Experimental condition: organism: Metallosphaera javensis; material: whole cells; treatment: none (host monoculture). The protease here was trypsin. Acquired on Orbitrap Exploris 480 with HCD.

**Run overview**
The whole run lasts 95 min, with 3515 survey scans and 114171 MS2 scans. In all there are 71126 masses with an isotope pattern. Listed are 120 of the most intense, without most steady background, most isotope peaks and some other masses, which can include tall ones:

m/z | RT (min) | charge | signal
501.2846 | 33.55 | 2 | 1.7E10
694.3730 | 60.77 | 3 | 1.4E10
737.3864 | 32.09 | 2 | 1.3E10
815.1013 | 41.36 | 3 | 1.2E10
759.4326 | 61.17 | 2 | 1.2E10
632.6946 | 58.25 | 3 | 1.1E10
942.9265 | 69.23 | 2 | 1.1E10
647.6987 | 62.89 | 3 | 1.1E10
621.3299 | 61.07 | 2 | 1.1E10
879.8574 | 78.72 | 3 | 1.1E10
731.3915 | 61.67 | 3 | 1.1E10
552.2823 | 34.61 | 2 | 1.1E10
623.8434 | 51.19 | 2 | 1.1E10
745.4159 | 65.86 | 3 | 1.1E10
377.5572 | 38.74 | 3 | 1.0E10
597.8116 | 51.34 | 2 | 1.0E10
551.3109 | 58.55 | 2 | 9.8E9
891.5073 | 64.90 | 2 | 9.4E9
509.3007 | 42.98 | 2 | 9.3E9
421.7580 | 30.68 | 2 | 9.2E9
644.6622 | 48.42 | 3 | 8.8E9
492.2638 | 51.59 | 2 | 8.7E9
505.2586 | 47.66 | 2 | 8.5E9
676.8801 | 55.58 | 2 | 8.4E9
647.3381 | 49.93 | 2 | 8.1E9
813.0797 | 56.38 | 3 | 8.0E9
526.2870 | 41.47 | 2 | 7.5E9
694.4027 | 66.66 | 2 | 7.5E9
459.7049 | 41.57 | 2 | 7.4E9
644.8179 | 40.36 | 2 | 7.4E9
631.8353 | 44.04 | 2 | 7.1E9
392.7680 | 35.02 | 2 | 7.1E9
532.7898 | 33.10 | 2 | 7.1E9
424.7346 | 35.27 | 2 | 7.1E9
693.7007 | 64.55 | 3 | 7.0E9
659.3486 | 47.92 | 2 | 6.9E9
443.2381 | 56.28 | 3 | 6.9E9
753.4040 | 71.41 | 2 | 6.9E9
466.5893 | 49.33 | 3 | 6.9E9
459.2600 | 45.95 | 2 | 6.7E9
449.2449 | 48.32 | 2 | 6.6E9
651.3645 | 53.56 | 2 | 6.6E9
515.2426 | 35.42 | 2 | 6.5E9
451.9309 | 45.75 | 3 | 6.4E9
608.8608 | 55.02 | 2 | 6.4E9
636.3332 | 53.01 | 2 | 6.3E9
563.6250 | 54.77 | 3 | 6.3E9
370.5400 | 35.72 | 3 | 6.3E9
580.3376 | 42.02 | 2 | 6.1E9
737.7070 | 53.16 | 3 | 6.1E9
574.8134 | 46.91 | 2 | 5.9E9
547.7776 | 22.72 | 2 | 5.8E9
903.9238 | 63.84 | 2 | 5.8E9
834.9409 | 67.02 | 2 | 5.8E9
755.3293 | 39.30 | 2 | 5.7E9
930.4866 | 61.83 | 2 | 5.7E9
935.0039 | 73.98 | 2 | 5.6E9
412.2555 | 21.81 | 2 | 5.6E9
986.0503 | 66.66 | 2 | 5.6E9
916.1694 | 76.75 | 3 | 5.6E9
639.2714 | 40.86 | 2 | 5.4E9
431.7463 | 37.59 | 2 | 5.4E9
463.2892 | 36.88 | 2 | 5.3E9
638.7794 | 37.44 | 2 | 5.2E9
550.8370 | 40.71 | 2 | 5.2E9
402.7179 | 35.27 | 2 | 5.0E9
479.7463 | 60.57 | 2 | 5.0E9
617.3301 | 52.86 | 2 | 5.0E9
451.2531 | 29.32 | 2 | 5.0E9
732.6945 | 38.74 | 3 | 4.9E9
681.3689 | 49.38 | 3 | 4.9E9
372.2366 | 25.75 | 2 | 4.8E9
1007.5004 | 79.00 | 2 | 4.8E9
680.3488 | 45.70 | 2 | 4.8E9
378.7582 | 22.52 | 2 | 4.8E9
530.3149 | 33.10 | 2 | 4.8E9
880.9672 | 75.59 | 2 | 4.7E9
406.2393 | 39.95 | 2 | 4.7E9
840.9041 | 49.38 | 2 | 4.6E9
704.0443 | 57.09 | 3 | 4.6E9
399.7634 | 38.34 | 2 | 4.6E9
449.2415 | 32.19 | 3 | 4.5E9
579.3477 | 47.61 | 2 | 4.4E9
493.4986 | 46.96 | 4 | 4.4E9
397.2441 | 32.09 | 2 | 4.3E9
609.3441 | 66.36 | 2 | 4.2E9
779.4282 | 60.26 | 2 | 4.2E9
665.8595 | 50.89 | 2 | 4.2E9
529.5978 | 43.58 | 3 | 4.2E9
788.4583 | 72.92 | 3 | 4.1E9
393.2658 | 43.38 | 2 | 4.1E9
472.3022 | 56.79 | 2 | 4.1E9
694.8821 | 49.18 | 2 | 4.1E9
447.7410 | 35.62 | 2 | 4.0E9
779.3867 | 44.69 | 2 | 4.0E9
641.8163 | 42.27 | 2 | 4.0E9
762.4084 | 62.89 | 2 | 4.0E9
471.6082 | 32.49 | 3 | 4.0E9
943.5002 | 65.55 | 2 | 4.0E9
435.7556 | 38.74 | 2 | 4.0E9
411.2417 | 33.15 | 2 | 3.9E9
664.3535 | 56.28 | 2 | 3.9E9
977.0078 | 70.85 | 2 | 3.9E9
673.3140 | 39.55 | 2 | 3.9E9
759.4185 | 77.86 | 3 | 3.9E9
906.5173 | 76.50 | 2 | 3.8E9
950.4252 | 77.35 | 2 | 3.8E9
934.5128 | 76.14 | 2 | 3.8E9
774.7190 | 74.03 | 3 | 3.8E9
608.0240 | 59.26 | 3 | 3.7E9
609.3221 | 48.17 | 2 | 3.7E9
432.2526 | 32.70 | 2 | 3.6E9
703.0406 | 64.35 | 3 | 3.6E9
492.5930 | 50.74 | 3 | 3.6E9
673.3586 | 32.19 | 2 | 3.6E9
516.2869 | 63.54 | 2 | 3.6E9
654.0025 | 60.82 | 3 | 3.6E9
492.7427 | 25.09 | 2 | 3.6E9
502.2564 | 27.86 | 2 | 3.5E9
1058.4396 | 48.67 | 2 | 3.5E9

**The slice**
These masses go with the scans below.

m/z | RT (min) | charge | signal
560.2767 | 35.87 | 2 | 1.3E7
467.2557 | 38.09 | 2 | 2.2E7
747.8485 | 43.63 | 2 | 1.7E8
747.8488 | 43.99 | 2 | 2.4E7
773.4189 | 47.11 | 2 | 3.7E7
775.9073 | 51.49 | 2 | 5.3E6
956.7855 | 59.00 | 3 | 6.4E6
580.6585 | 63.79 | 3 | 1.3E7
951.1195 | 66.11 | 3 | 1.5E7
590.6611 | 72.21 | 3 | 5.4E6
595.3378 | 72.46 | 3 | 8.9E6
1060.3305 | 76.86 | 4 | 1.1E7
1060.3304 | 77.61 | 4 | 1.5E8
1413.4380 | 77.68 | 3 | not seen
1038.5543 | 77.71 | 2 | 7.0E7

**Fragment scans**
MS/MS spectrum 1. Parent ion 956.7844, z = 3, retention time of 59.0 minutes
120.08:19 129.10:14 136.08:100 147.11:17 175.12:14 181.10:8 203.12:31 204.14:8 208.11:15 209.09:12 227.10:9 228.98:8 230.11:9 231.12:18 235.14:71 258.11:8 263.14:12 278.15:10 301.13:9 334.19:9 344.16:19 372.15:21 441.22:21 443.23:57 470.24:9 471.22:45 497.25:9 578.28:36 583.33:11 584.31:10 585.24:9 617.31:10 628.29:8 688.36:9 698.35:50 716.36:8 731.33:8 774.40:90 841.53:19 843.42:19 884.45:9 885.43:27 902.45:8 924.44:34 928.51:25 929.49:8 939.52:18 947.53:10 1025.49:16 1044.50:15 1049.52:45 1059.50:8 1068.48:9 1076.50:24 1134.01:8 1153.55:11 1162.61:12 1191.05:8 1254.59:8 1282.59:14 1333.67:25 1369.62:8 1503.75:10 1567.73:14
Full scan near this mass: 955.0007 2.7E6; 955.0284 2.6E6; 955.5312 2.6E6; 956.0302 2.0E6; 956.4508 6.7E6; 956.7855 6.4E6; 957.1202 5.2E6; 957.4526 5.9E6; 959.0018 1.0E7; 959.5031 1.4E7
Likeliest peptide: QPYVIDPETQESM[Oxidation]GNIFQPVHYMK selected as M+1 (prob. 0.99)
Peaks accounted for: immonium Y = 136.08; y6 = 774.40; int. YV-CO = 235.14; b6-H2O = 698.35; y8 = 1049.52; b4-NH3 = 471.22; y4 = 578.28; b8-H2O = 924.44; y7-NH3 = 885.43; y11 = 1333.67; y18²⁺ = 1076.50; y3 = 441.22; b3-NH3 = 372.15; immonium F = 120.08; y1 = 147.11; b9-H2O = 1025.49; y18-CH4SO²⁺ = 1044.50; b2-H2O = 208.11; y1-H2O = 129.10; y13 = 1567.73; b11-H2O = 1282.59; y9 = 1162.61; int. YV = 263.14; b2-NH3 = 209.09; b10-H2O = 1153.55; b5-H2O = 583.33; y2 = 278.15; y13-CH4SO = 1503.75; b5-NH3 = 584.31; b4-H2O = 470.24; int. PVHY = 497.25; int. PE = 227.10; int. PVH = 334.19; a6 = 688.36; int. TQ = 230.11; y7 = 902.45; y19²⁺ = 1134.01; b12-H2O = 1369.62; b6 = 716.36; int. QE = 258.11; int. PVHYM = 628.29

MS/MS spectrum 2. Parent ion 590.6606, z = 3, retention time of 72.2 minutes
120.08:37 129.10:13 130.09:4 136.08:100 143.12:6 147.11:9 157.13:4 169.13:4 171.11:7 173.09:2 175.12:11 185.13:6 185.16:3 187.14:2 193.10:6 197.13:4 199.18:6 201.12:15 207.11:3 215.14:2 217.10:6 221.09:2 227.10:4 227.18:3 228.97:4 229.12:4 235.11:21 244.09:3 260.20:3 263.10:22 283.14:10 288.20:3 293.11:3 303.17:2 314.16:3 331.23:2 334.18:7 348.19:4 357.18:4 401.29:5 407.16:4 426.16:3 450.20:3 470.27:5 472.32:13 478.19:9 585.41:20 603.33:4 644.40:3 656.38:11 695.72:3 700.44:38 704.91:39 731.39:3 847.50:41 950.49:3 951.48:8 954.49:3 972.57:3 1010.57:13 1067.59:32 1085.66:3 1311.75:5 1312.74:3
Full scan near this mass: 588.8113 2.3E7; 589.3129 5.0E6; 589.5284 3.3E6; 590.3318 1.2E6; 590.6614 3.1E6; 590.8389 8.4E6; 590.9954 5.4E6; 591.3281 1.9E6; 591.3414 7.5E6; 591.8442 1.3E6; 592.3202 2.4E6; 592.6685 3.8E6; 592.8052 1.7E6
Likeliest peptide: FDVPPELAEKALEALK (prob. 0.99)
Peaks accounted for: y13²⁺ = 704.91; immonium F = 120.08; b2 = 263.10; a2 = 235.11; y1-H2O = 129.10; y12²⁺ = 656.38; y1 = 147.11; a3 = 334.18; y12 = 1311.75; y13³⁺ = 470.27; y1-NH3 = 130.09; y6 = 644.40; y2 = 260.20; y10 = 1085.66; y9 = 972.57; y3 = 331.23

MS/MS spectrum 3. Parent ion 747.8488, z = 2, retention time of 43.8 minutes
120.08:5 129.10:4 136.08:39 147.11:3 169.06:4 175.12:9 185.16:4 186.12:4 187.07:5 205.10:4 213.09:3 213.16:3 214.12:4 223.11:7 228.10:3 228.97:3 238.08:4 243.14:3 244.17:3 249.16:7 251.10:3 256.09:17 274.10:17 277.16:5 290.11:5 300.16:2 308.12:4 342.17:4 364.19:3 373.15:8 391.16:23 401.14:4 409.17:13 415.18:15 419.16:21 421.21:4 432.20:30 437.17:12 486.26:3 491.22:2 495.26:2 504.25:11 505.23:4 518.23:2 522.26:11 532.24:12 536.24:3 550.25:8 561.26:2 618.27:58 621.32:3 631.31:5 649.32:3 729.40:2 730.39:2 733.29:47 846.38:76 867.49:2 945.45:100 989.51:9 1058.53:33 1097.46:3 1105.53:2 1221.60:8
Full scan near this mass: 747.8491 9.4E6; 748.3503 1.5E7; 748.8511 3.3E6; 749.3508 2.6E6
Likeliest peptide: EGSYIVIDGEPC[Carbamidomethyl]R (prob. 0.99)
Peaks accounted for: y8 = 945.45; y7 = 846.38; y5 = 618.27; y6 = 733.29; immonium Y = 136.08; y9 = 1058.53; y3 = 432.20; b4-H2O = 419.16; b3-H2O = 256.09; b3 = 274.10; y3-NH3 = 415.18; a4 = 409.17; b4 = 437.17; b5-H2O = 532.24; a5 = 522.26; y1 = 175.12; b5 = 550.25; y10 = 1221.60; int. YI-CO = 249.16; b6-H2O = 631.31; int. GSY-H2O = 290.11; b2 = 187.07; int. YI = 277.16; int. IV-CO = 185.16; b2-H2O = 169.06; int. GSY = 308.12; int. GSYI = 421.21; int. IV = 213.16; b6 = 649.32; a6 = 621.32; int. SYI = 364.19

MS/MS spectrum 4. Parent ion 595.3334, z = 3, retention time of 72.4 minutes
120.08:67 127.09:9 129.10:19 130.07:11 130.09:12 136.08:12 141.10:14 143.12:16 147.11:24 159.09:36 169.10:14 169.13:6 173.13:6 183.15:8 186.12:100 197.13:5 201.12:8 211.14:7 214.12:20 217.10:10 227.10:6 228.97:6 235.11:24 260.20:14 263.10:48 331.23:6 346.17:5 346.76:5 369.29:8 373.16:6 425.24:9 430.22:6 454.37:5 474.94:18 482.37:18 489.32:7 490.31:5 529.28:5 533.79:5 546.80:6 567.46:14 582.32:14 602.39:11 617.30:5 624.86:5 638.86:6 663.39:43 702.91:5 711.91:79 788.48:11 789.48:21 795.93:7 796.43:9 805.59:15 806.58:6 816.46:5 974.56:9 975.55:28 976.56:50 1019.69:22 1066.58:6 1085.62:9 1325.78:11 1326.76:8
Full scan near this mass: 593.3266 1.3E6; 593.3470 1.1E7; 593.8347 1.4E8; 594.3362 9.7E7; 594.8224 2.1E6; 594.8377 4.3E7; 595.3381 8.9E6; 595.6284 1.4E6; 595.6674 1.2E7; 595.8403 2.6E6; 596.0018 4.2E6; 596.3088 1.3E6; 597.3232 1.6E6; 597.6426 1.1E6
Likeliest peptide: FDVPPELAEK[Methyl]ALEALK (prob. 0.20); else FDVPPE[Methyl]LAEKALEALK (prob. 0.05); else FDVPPELAE[Methyl]KALEALK (prob. 0.05); else FDVPPELAEKALE[Methyl]ALK (prob. 0.05)
Positional isomers that this scan does not fully resolve.
Peaks accounted for, taking the likeliest candidate: y13²⁺ = 711.91; immonium F = 120.08; b2 = 263.10; y12²⁺ = 663.39; a2 = 235.11; y1 = 147.11; y1-H2O = 129.10; y13³⁺ = 474.94; y2 = 260.20; y1-NH3 = 130.09; y12 = 1325.78; y3 = 331.23; y13-H2O²⁺ = 702.91

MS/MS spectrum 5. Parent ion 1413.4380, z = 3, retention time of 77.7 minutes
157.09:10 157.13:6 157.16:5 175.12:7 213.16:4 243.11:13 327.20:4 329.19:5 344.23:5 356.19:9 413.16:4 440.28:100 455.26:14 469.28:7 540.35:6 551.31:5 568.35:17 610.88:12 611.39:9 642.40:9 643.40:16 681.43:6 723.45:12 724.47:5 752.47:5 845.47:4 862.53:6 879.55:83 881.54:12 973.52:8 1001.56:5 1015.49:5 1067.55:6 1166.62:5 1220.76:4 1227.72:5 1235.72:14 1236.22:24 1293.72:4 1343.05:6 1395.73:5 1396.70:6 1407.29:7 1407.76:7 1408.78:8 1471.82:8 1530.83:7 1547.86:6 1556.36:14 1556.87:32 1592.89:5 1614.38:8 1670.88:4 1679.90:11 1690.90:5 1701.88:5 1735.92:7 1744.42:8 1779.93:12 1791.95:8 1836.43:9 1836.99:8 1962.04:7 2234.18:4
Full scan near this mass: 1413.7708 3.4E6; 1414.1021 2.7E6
Likeliest peptide: LVNQLLAEMDGIENLDNVVIVAATNRPDILDPALLRPGR (prob. 0.90)
Peaks accounted for: y8²⁺ = 440.28; y8 = 879.55; y29²⁺ iso1 = 1556.87; y23²⁺ iso1 = 1236.22; b5 = 568.35; b4 = 455.26; y23²⁺ = 1235.72; y29²⁺ = 1556.36; int. NQ = 243.11; y11²⁺ = 610.88; int. NQL = 356.19; p-NH3³⁺ = 1407.76; y1 = 175.12; int. NQLL = 469.28; y8-NH3 = 862.53; y29-NH3²⁺ = 1547.86; b6 = 681.43; a5 = 540.35; b5-NH3 = 551.31; b7 = 752.47; y3 = 329.19; b3 = 327.20; y31-NH3²⁺ = 1670.88; b2 = 213.16

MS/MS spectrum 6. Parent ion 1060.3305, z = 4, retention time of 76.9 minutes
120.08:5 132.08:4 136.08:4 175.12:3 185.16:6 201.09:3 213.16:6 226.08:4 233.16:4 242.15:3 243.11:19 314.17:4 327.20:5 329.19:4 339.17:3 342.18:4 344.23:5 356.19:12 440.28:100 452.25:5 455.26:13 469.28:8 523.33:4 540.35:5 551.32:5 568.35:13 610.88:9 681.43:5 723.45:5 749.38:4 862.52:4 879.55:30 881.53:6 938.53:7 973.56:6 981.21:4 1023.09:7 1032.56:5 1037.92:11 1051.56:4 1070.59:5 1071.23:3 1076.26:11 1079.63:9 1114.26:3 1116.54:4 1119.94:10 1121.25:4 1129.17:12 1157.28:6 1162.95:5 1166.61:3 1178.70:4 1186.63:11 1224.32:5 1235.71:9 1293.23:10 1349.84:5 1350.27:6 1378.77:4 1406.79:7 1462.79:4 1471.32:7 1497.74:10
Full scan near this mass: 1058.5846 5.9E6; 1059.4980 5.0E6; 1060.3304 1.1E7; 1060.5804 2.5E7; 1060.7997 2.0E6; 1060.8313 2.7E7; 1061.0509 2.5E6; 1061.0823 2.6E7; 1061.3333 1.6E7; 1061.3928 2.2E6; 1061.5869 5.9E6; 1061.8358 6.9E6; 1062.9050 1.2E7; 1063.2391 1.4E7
The same neutral mass as scan 5, in a different charge state. Recurring here: that scan's b5, b6, y1, y3, y8, y8²⁺, y11²⁺ and y23²⁺.
Likeliest peptide: LVNQLLAEMDGIENLDNVVIVAATNRPDILDPALLRPGR (prob. 0.99)
Peaks accounted for: y8²⁺ = 440.28; y8 = 879.55; int. NQ = 243.11; b5 = 568.35; b4 = 455.26; y21²⁺ = 1129.17; int. NQL = 356.19; y33³⁺ = 1186.63; y29³⁺ = 1037.92; y30³⁺ = 1076.26; y31³⁺ = 1119.94; y24²⁺ = 1293.23; y23²⁺ = 1235.71; y20²⁺ = 1079.63; y11²⁺ = 610.88; int. NQLL = 469.28; y19²⁺ = 1023.09; y26²⁺ = 1406.79; y27²⁺ = 1471.32; y18²⁺ = 973.56; a2 = 185.16; b2 = 213.16; b5-NH3 = 551.32; y34³⁺ = 1224.32; a5 = 540.35; y32³⁺ = 1162.95; b6 = 681.43; b3 = 327.20; int. VNQ = 342.18; y27³⁺ = 981.21; y27-NH3²⁺ = 1462.79; int. LAE = 314.17; y3 = 329.19; y8-NH3 = 862.52; y22²⁺ = 1178.70; int. AE = 201.09; y1 = 175.12; int. QL = 242.15

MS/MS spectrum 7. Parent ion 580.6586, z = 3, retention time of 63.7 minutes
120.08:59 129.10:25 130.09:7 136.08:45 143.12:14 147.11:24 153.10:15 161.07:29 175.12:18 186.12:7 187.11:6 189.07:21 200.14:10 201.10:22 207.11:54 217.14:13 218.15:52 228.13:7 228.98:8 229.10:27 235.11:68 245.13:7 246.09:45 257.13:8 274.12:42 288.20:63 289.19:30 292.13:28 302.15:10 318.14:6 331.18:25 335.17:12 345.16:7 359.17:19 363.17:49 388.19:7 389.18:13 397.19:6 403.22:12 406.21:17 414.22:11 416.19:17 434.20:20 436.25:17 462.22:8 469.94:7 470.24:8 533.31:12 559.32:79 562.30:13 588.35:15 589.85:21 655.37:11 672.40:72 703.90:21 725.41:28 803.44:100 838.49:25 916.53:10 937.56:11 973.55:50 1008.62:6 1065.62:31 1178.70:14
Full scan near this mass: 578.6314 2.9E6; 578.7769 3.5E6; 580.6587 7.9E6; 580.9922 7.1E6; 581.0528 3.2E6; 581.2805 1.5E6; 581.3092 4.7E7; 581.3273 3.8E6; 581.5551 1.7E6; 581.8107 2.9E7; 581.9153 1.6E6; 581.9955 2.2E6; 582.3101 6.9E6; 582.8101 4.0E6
Likeliest peptide: YAVPMIGAVLHTVNVR (prob. 0.99)
Peaks accounted for: b2 = 235.11; a2 = 207.11; immonium Y = 136.08; y10 = 1065.62; y6 = 725.41; y7 = 838.49; y11²⁺ = 589.85; y13²⁺ = 703.90; y1 = 175.12; y5 = 588.35; y11 = 1178.70; y10²⁺ = 533.31; y12²⁺ = 655.37; y8 = 937.56; int. MIG = 302.15; int. PMIGA = 470.24; int. GAV = 228.13

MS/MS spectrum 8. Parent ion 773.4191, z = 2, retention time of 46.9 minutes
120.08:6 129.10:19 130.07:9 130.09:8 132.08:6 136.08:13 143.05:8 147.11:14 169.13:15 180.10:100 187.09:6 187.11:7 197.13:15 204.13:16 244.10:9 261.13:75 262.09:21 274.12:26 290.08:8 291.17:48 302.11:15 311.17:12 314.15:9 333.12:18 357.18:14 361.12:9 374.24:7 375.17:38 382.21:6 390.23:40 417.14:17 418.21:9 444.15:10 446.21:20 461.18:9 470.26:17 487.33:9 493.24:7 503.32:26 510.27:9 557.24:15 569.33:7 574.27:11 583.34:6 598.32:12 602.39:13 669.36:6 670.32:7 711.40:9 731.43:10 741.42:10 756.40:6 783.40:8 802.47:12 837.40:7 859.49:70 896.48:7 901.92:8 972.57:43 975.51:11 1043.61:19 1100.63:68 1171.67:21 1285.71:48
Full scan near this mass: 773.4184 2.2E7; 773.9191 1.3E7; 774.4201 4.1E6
Likeliest peptide: IM[Oxidation]NAGALGAEVIVSGK (prob. 0.99)
Peaks accounted for: b2 = 261.13; y9 = 859.49; y12 = 1100.63; y14 = 1285.71; y3 = 291.17; y10 = 972.57; y4 = 390.23; b3 = 375.17; y5 = 503.32; y13 = 1171.67; int. M[Oxidation]N = 262.09; b4 = 446.21; y1-H2O = 129.10; y11 = 1043.61; int. M[Oxidation]NA = 333.12; y2 = 204.13; b2-CH4SO = 197.13; b6-NH3 = 557.24; y1 = 147.11; int. GAEV = 357.18; y6 = 602.39; b3-CH4SO = 311.17; y8 = 802.47; b6 = 574.27; y7 = 731.43; p-CH4SO²⁺ = 741.42; a4 = 418.21; b6-CH4SO = 510.27; int. NAGA = 314.15; y1-NH3 = 130.09; b7-NH3 = 670.32; y2-NH3 = 187.11; b4-CH4SO = 382.21

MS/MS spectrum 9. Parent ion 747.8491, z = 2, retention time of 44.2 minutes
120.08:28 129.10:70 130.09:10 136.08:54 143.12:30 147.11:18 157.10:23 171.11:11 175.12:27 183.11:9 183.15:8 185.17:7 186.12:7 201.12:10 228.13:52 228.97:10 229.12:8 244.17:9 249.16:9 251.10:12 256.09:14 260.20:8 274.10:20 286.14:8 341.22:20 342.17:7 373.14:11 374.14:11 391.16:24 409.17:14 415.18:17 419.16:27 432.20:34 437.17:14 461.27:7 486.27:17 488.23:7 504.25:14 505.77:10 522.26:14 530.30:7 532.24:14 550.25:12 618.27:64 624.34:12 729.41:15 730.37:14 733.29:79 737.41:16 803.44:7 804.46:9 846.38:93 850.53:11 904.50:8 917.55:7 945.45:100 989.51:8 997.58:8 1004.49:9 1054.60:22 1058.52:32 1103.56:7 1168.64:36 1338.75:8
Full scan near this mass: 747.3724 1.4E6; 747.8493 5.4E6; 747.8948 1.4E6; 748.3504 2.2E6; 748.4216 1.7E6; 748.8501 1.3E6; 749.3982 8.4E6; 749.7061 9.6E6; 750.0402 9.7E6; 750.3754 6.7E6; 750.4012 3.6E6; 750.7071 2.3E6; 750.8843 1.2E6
Same precursor as scan 3 and at about the same time. Shared peaks include scan 3's b5, y1, y3, y5, y6, y7, y8 and y9.
Likeliest peptide: EGSYIVIDGEPC[Carbamidomethyl]R (prob. 0.99)
Peaks accounted for: y8 = 945.45; y7 = 846.38; y6 = 733.29; y5 = 618.27; immonium Y = 136.08; y3 = 432.20; y9 = 1058.52; y1 = 175.12; b4-H2O = 419.16; b3 = 274.10; y3-NH3 = 415.18; a4 = 409.17; b3-H2O = 256.09; b4 = 437.17; a5 = 522.26; b5-H2O = 532.24; b5 = 550.25; int. SY = 251.10; int. ID-CO = 201.12; int. IDG = 286.14; int. ID = 229.12

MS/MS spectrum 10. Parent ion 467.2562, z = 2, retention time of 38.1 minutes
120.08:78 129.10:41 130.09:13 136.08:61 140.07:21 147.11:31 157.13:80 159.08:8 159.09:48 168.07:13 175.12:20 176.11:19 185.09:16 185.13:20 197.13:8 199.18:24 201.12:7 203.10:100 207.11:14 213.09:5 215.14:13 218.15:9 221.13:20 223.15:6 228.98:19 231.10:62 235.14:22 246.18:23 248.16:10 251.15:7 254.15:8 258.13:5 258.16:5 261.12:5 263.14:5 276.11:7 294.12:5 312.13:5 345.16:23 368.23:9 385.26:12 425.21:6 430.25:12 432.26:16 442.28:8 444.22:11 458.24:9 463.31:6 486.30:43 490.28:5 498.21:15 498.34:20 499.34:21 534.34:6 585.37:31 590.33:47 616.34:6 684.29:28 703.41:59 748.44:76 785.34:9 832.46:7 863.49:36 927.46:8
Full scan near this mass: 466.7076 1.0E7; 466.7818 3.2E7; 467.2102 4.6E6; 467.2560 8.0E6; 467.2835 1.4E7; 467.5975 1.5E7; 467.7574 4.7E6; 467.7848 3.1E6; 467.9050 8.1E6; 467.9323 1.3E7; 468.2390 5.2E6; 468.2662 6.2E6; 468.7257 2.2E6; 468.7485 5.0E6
Likeliest peptide: TEISAWVK (prob. 0.99)
Peaks accounted for: a2 = 203.10; b2 = 231.10; y6 = 703.41; immonium W = 159.09; y5 = 590.33; y1-H2O = 129.10; y1 = 147.11; int. SAW = 345.16; y2 = 246.18; y3 = 432.26; y1-NH3 = 130.09; int. SAWV = 444.22; int. ISAW = 458.24; y7 = 832.46; b2-H2O = 213.09
Probably mixed in: AIYVTPLR (2+), giving y1 = 175.12; b2 = 185.13; y3 = 385.26; y4 = 486.30; y5 = 585.37; y6 = 748.44

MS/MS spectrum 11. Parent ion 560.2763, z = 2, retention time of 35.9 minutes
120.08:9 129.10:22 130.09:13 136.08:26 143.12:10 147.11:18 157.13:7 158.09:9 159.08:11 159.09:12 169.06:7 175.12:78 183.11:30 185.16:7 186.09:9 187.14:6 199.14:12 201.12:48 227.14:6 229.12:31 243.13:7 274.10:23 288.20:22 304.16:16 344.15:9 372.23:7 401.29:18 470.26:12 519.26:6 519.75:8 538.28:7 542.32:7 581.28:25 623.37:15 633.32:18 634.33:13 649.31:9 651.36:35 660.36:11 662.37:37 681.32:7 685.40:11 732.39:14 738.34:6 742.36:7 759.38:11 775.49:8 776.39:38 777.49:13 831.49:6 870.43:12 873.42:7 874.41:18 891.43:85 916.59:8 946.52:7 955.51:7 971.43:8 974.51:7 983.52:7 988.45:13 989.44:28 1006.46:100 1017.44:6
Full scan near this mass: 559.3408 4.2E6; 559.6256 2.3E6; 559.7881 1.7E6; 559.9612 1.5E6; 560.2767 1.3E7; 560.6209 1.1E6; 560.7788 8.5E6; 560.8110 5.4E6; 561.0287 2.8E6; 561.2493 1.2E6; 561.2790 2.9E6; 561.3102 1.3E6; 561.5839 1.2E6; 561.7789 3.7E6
Likeliest peptide: LDDNTC[Carbamidomethyl]LLR (prob. 0.98)
Peaks accounted for: y8 = 1006.46; y7 = 891.43; y1 = 175.12; a2 = 201.12; y5 = 662.37; b2 = 229.12; y8-NH3 = 989.44; y2 = 288.20; y7-NH3 = 874.41; y3 = 401.29; y8-H2O = 988.45; y6-NH3 = 759.38; y1-NH3 = 158.09; b3 = 344.15; y7-H2O = 873.42

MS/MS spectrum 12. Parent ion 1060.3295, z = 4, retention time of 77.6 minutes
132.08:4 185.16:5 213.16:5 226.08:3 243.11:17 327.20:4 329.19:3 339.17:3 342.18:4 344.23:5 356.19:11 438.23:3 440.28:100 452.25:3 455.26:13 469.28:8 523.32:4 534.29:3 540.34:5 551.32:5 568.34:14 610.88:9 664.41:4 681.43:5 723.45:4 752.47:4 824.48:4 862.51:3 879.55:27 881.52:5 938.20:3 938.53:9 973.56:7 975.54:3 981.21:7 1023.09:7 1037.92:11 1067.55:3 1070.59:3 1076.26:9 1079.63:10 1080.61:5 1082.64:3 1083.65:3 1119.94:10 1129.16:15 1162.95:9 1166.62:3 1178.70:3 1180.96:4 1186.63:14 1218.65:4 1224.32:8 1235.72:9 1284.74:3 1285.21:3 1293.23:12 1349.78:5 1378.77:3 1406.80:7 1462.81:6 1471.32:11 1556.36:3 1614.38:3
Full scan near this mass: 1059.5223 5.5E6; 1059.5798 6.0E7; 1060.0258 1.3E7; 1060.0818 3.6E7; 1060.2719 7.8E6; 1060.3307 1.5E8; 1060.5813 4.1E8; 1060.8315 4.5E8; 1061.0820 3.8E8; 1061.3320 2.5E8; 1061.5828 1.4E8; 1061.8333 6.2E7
The same neutral mass as scan 5, in a different charge state and at about the same time. The peaks in common include scan 5's b6, b7, y3, y8, y8²⁺, y11²⁺, y23²⁺ and y29²⁺.
Likeliest peptide: LVNQLLAEMDGIENLDNVVIVAATNRPDILDPALLRPGR (prob. 0.99)
Peaks accounted for: y8²⁺ = 440.28; y8 = 879.55; int. NQ = 243.11; y21²⁺ = 1129.16; y33³⁺ = 1186.63; b5 = 568.34; b4 = 455.26; y24²⁺ = 1293.23; int. NQL = 356.19; y29³⁺ = 1037.92; y27²⁺ = 1471.32; y20²⁺ = 1079.63; y31³⁺ = 1119.94; y23²⁺ = 1235.72; y11²⁺ = 610.88; y32³⁺ = 1162.95; y30³⁺ = 1076.26; y26³⁺ iso1 = 938.53; y34³⁺ = 1224.32; int. NQLL = 469.28; y19²⁺ = 1023.09; y27³⁺ = 981.21; y26²⁺ = 1406.80; y18²⁺ = 973.56; y27-NH3²⁺ = 1462.81; b5-NH3 = 551.32; a2 = 185.16; y25²⁺ = 1349.78; b2 = 213.16; b8 = 881.52; b6 = 681.43; b3 = 327.20; b7 = 752.47; int. VNQ = 342.18; b6-NH3 = 664.41; y26³⁺ = 938.20; b4-NH3 = 438.23; y3 = 329.19; y22²⁺ = 1178.70; y29²⁺ = 1556.36

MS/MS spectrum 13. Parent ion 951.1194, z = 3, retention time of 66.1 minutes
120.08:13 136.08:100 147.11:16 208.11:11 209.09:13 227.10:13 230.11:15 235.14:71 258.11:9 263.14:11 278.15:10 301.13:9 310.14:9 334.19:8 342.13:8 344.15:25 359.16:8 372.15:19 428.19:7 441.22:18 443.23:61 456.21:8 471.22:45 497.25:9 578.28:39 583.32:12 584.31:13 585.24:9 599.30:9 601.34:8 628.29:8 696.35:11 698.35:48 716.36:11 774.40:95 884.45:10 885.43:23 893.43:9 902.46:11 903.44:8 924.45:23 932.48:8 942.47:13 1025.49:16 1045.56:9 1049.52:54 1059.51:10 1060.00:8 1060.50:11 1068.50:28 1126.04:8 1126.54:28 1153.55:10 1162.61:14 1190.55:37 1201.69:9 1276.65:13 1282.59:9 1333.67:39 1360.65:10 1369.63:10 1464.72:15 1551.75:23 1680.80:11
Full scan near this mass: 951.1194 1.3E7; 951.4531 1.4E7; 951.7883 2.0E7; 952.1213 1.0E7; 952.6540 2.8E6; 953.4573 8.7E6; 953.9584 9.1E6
Likeliest peptide: QPYVIDPETQESMGNIFQPVHYMK (prob. 0.99)
Peaks accounted for: immonium Y = 136.08; y6 = 774.40; int. YV-CO = 235.14; y8 = 1049.52; b6-H2O = 698.35; b4-NH3 = 471.22; y4 = 578.28; y11 = 1333.67; y18²⁺ = 1068.50; y7-NH3 = 885.43; y13 = 1551.75; b8-H2O = 924.45; b3-NH3 = 372.15; y3 = 441.22; b9-H2O = 1025.49; y1 = 147.11; y12 = 1464.72; int. TQ = 230.11; y9 = 1162.61; int. PE = 227.10; b2-NH3 = 209.09; b8 = 942.47; immonium F = 120.08; b5-NH3 = 584.31; y10 = 1276.65; b5-H2O = 583.32; int. YV = 263.14; b2-H2O = 208.11; y7 = 902.46; b6 = 716.36; y14 = 1680.80; b10-H2O = 1153.55; y2 = 278.15; b12-H2O = 1369.63; int. PVHY = 497.25; int. HY = 301.13; b11-H2O = 1282.59; int. QE = 258.11; int. DPE = 342.13; int. ETQ = 359.16; int. PVHYM = 628.29; int. PVH = 334.19; int. PETQ = 456.21

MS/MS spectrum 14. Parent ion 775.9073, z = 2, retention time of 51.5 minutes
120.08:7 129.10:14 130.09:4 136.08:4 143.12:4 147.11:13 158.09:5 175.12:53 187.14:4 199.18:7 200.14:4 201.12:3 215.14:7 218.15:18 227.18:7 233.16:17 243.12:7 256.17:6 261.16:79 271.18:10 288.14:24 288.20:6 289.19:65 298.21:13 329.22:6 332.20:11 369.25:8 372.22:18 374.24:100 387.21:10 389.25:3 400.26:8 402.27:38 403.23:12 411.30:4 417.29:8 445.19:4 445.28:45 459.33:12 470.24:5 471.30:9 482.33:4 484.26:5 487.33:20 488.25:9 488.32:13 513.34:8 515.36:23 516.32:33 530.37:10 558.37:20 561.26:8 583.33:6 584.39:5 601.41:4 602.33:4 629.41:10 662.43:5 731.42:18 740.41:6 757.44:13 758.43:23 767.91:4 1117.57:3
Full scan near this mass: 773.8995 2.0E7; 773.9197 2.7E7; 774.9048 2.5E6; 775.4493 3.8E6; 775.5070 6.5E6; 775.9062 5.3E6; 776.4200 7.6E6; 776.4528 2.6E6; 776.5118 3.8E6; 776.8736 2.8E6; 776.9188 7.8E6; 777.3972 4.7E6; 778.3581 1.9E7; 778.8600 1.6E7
Likeliest peptide: no peptide assigned

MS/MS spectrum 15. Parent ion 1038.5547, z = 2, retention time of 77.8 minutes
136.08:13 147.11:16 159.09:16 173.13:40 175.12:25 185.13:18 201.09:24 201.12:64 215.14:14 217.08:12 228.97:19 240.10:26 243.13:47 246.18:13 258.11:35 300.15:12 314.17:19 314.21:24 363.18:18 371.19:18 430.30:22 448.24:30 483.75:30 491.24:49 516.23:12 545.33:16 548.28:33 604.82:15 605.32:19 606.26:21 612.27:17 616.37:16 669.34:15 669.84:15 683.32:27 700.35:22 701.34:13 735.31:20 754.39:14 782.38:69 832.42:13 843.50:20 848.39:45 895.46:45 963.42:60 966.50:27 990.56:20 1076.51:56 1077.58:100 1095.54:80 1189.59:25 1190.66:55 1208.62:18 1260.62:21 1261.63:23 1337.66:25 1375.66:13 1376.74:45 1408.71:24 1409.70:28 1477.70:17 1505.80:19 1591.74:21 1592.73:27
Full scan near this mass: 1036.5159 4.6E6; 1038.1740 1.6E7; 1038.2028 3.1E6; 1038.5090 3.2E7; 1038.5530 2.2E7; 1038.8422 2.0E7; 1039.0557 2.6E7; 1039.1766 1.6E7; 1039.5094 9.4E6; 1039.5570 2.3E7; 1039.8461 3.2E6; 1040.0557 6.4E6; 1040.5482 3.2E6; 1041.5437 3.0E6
Likeliest peptide: SLLEQEWISFNLADALVK (prob. 0.99)
Peaks accounted for: y10 = 1077.58; b2 = 201.12; y11 = 1190.66; y12 = 1376.74; a2 = 173.13; int. ADA = 258.11; b6-NH3 = 683.32; b3 = 314.21; y4 = 430.30; b6 = 700.35; y9 = 990.56; y8 = 843.50; y13 = 1505.80; int. LEQ = 371.19; y1 = 147.11; y5 = 545.33; y6 = 616.37; immonium W = 159.09; y2 = 246.18; int. LAD = 300.15

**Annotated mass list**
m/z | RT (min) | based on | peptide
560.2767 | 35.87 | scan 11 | LDDNTC[Carbamidomethyl]LLR
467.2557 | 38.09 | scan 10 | TEISAWVK
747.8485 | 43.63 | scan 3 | EGSYIVIDGEPC[Carbamidomethyl]R
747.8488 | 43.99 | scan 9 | EGSYIVIDGEPC[Carbamidomethyl]R
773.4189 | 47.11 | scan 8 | IM[Oxidation]NAGALGAEVIVSGK
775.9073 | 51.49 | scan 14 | unknown
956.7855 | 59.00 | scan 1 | QPYVIDPETQESM[Oxidation]GNIFQPVHYMK selected as M+1
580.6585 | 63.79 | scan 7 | YAVPMIGAVLHTVNVR
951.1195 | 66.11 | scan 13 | QPYVIDPETQESMGNIFQPVHYMK
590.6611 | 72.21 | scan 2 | FDVPPELAEKALEALK
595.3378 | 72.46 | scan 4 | FDVPPELAEK[Methyl]ALEALK (only a guess)
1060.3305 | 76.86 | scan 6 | LVNQLLAEMDGIENLDNVVIVAATNRPDILDPALLRPGR
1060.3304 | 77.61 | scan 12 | LVNQLLAEMDGIENLDNVVIVAATNRPDILDPALLRPGR
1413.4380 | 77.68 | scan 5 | LVNQLLAEMDGIENLDNVVIVAATNRPDILDPALLRPGR
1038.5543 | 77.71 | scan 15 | SLLEQEWISFNLADALVK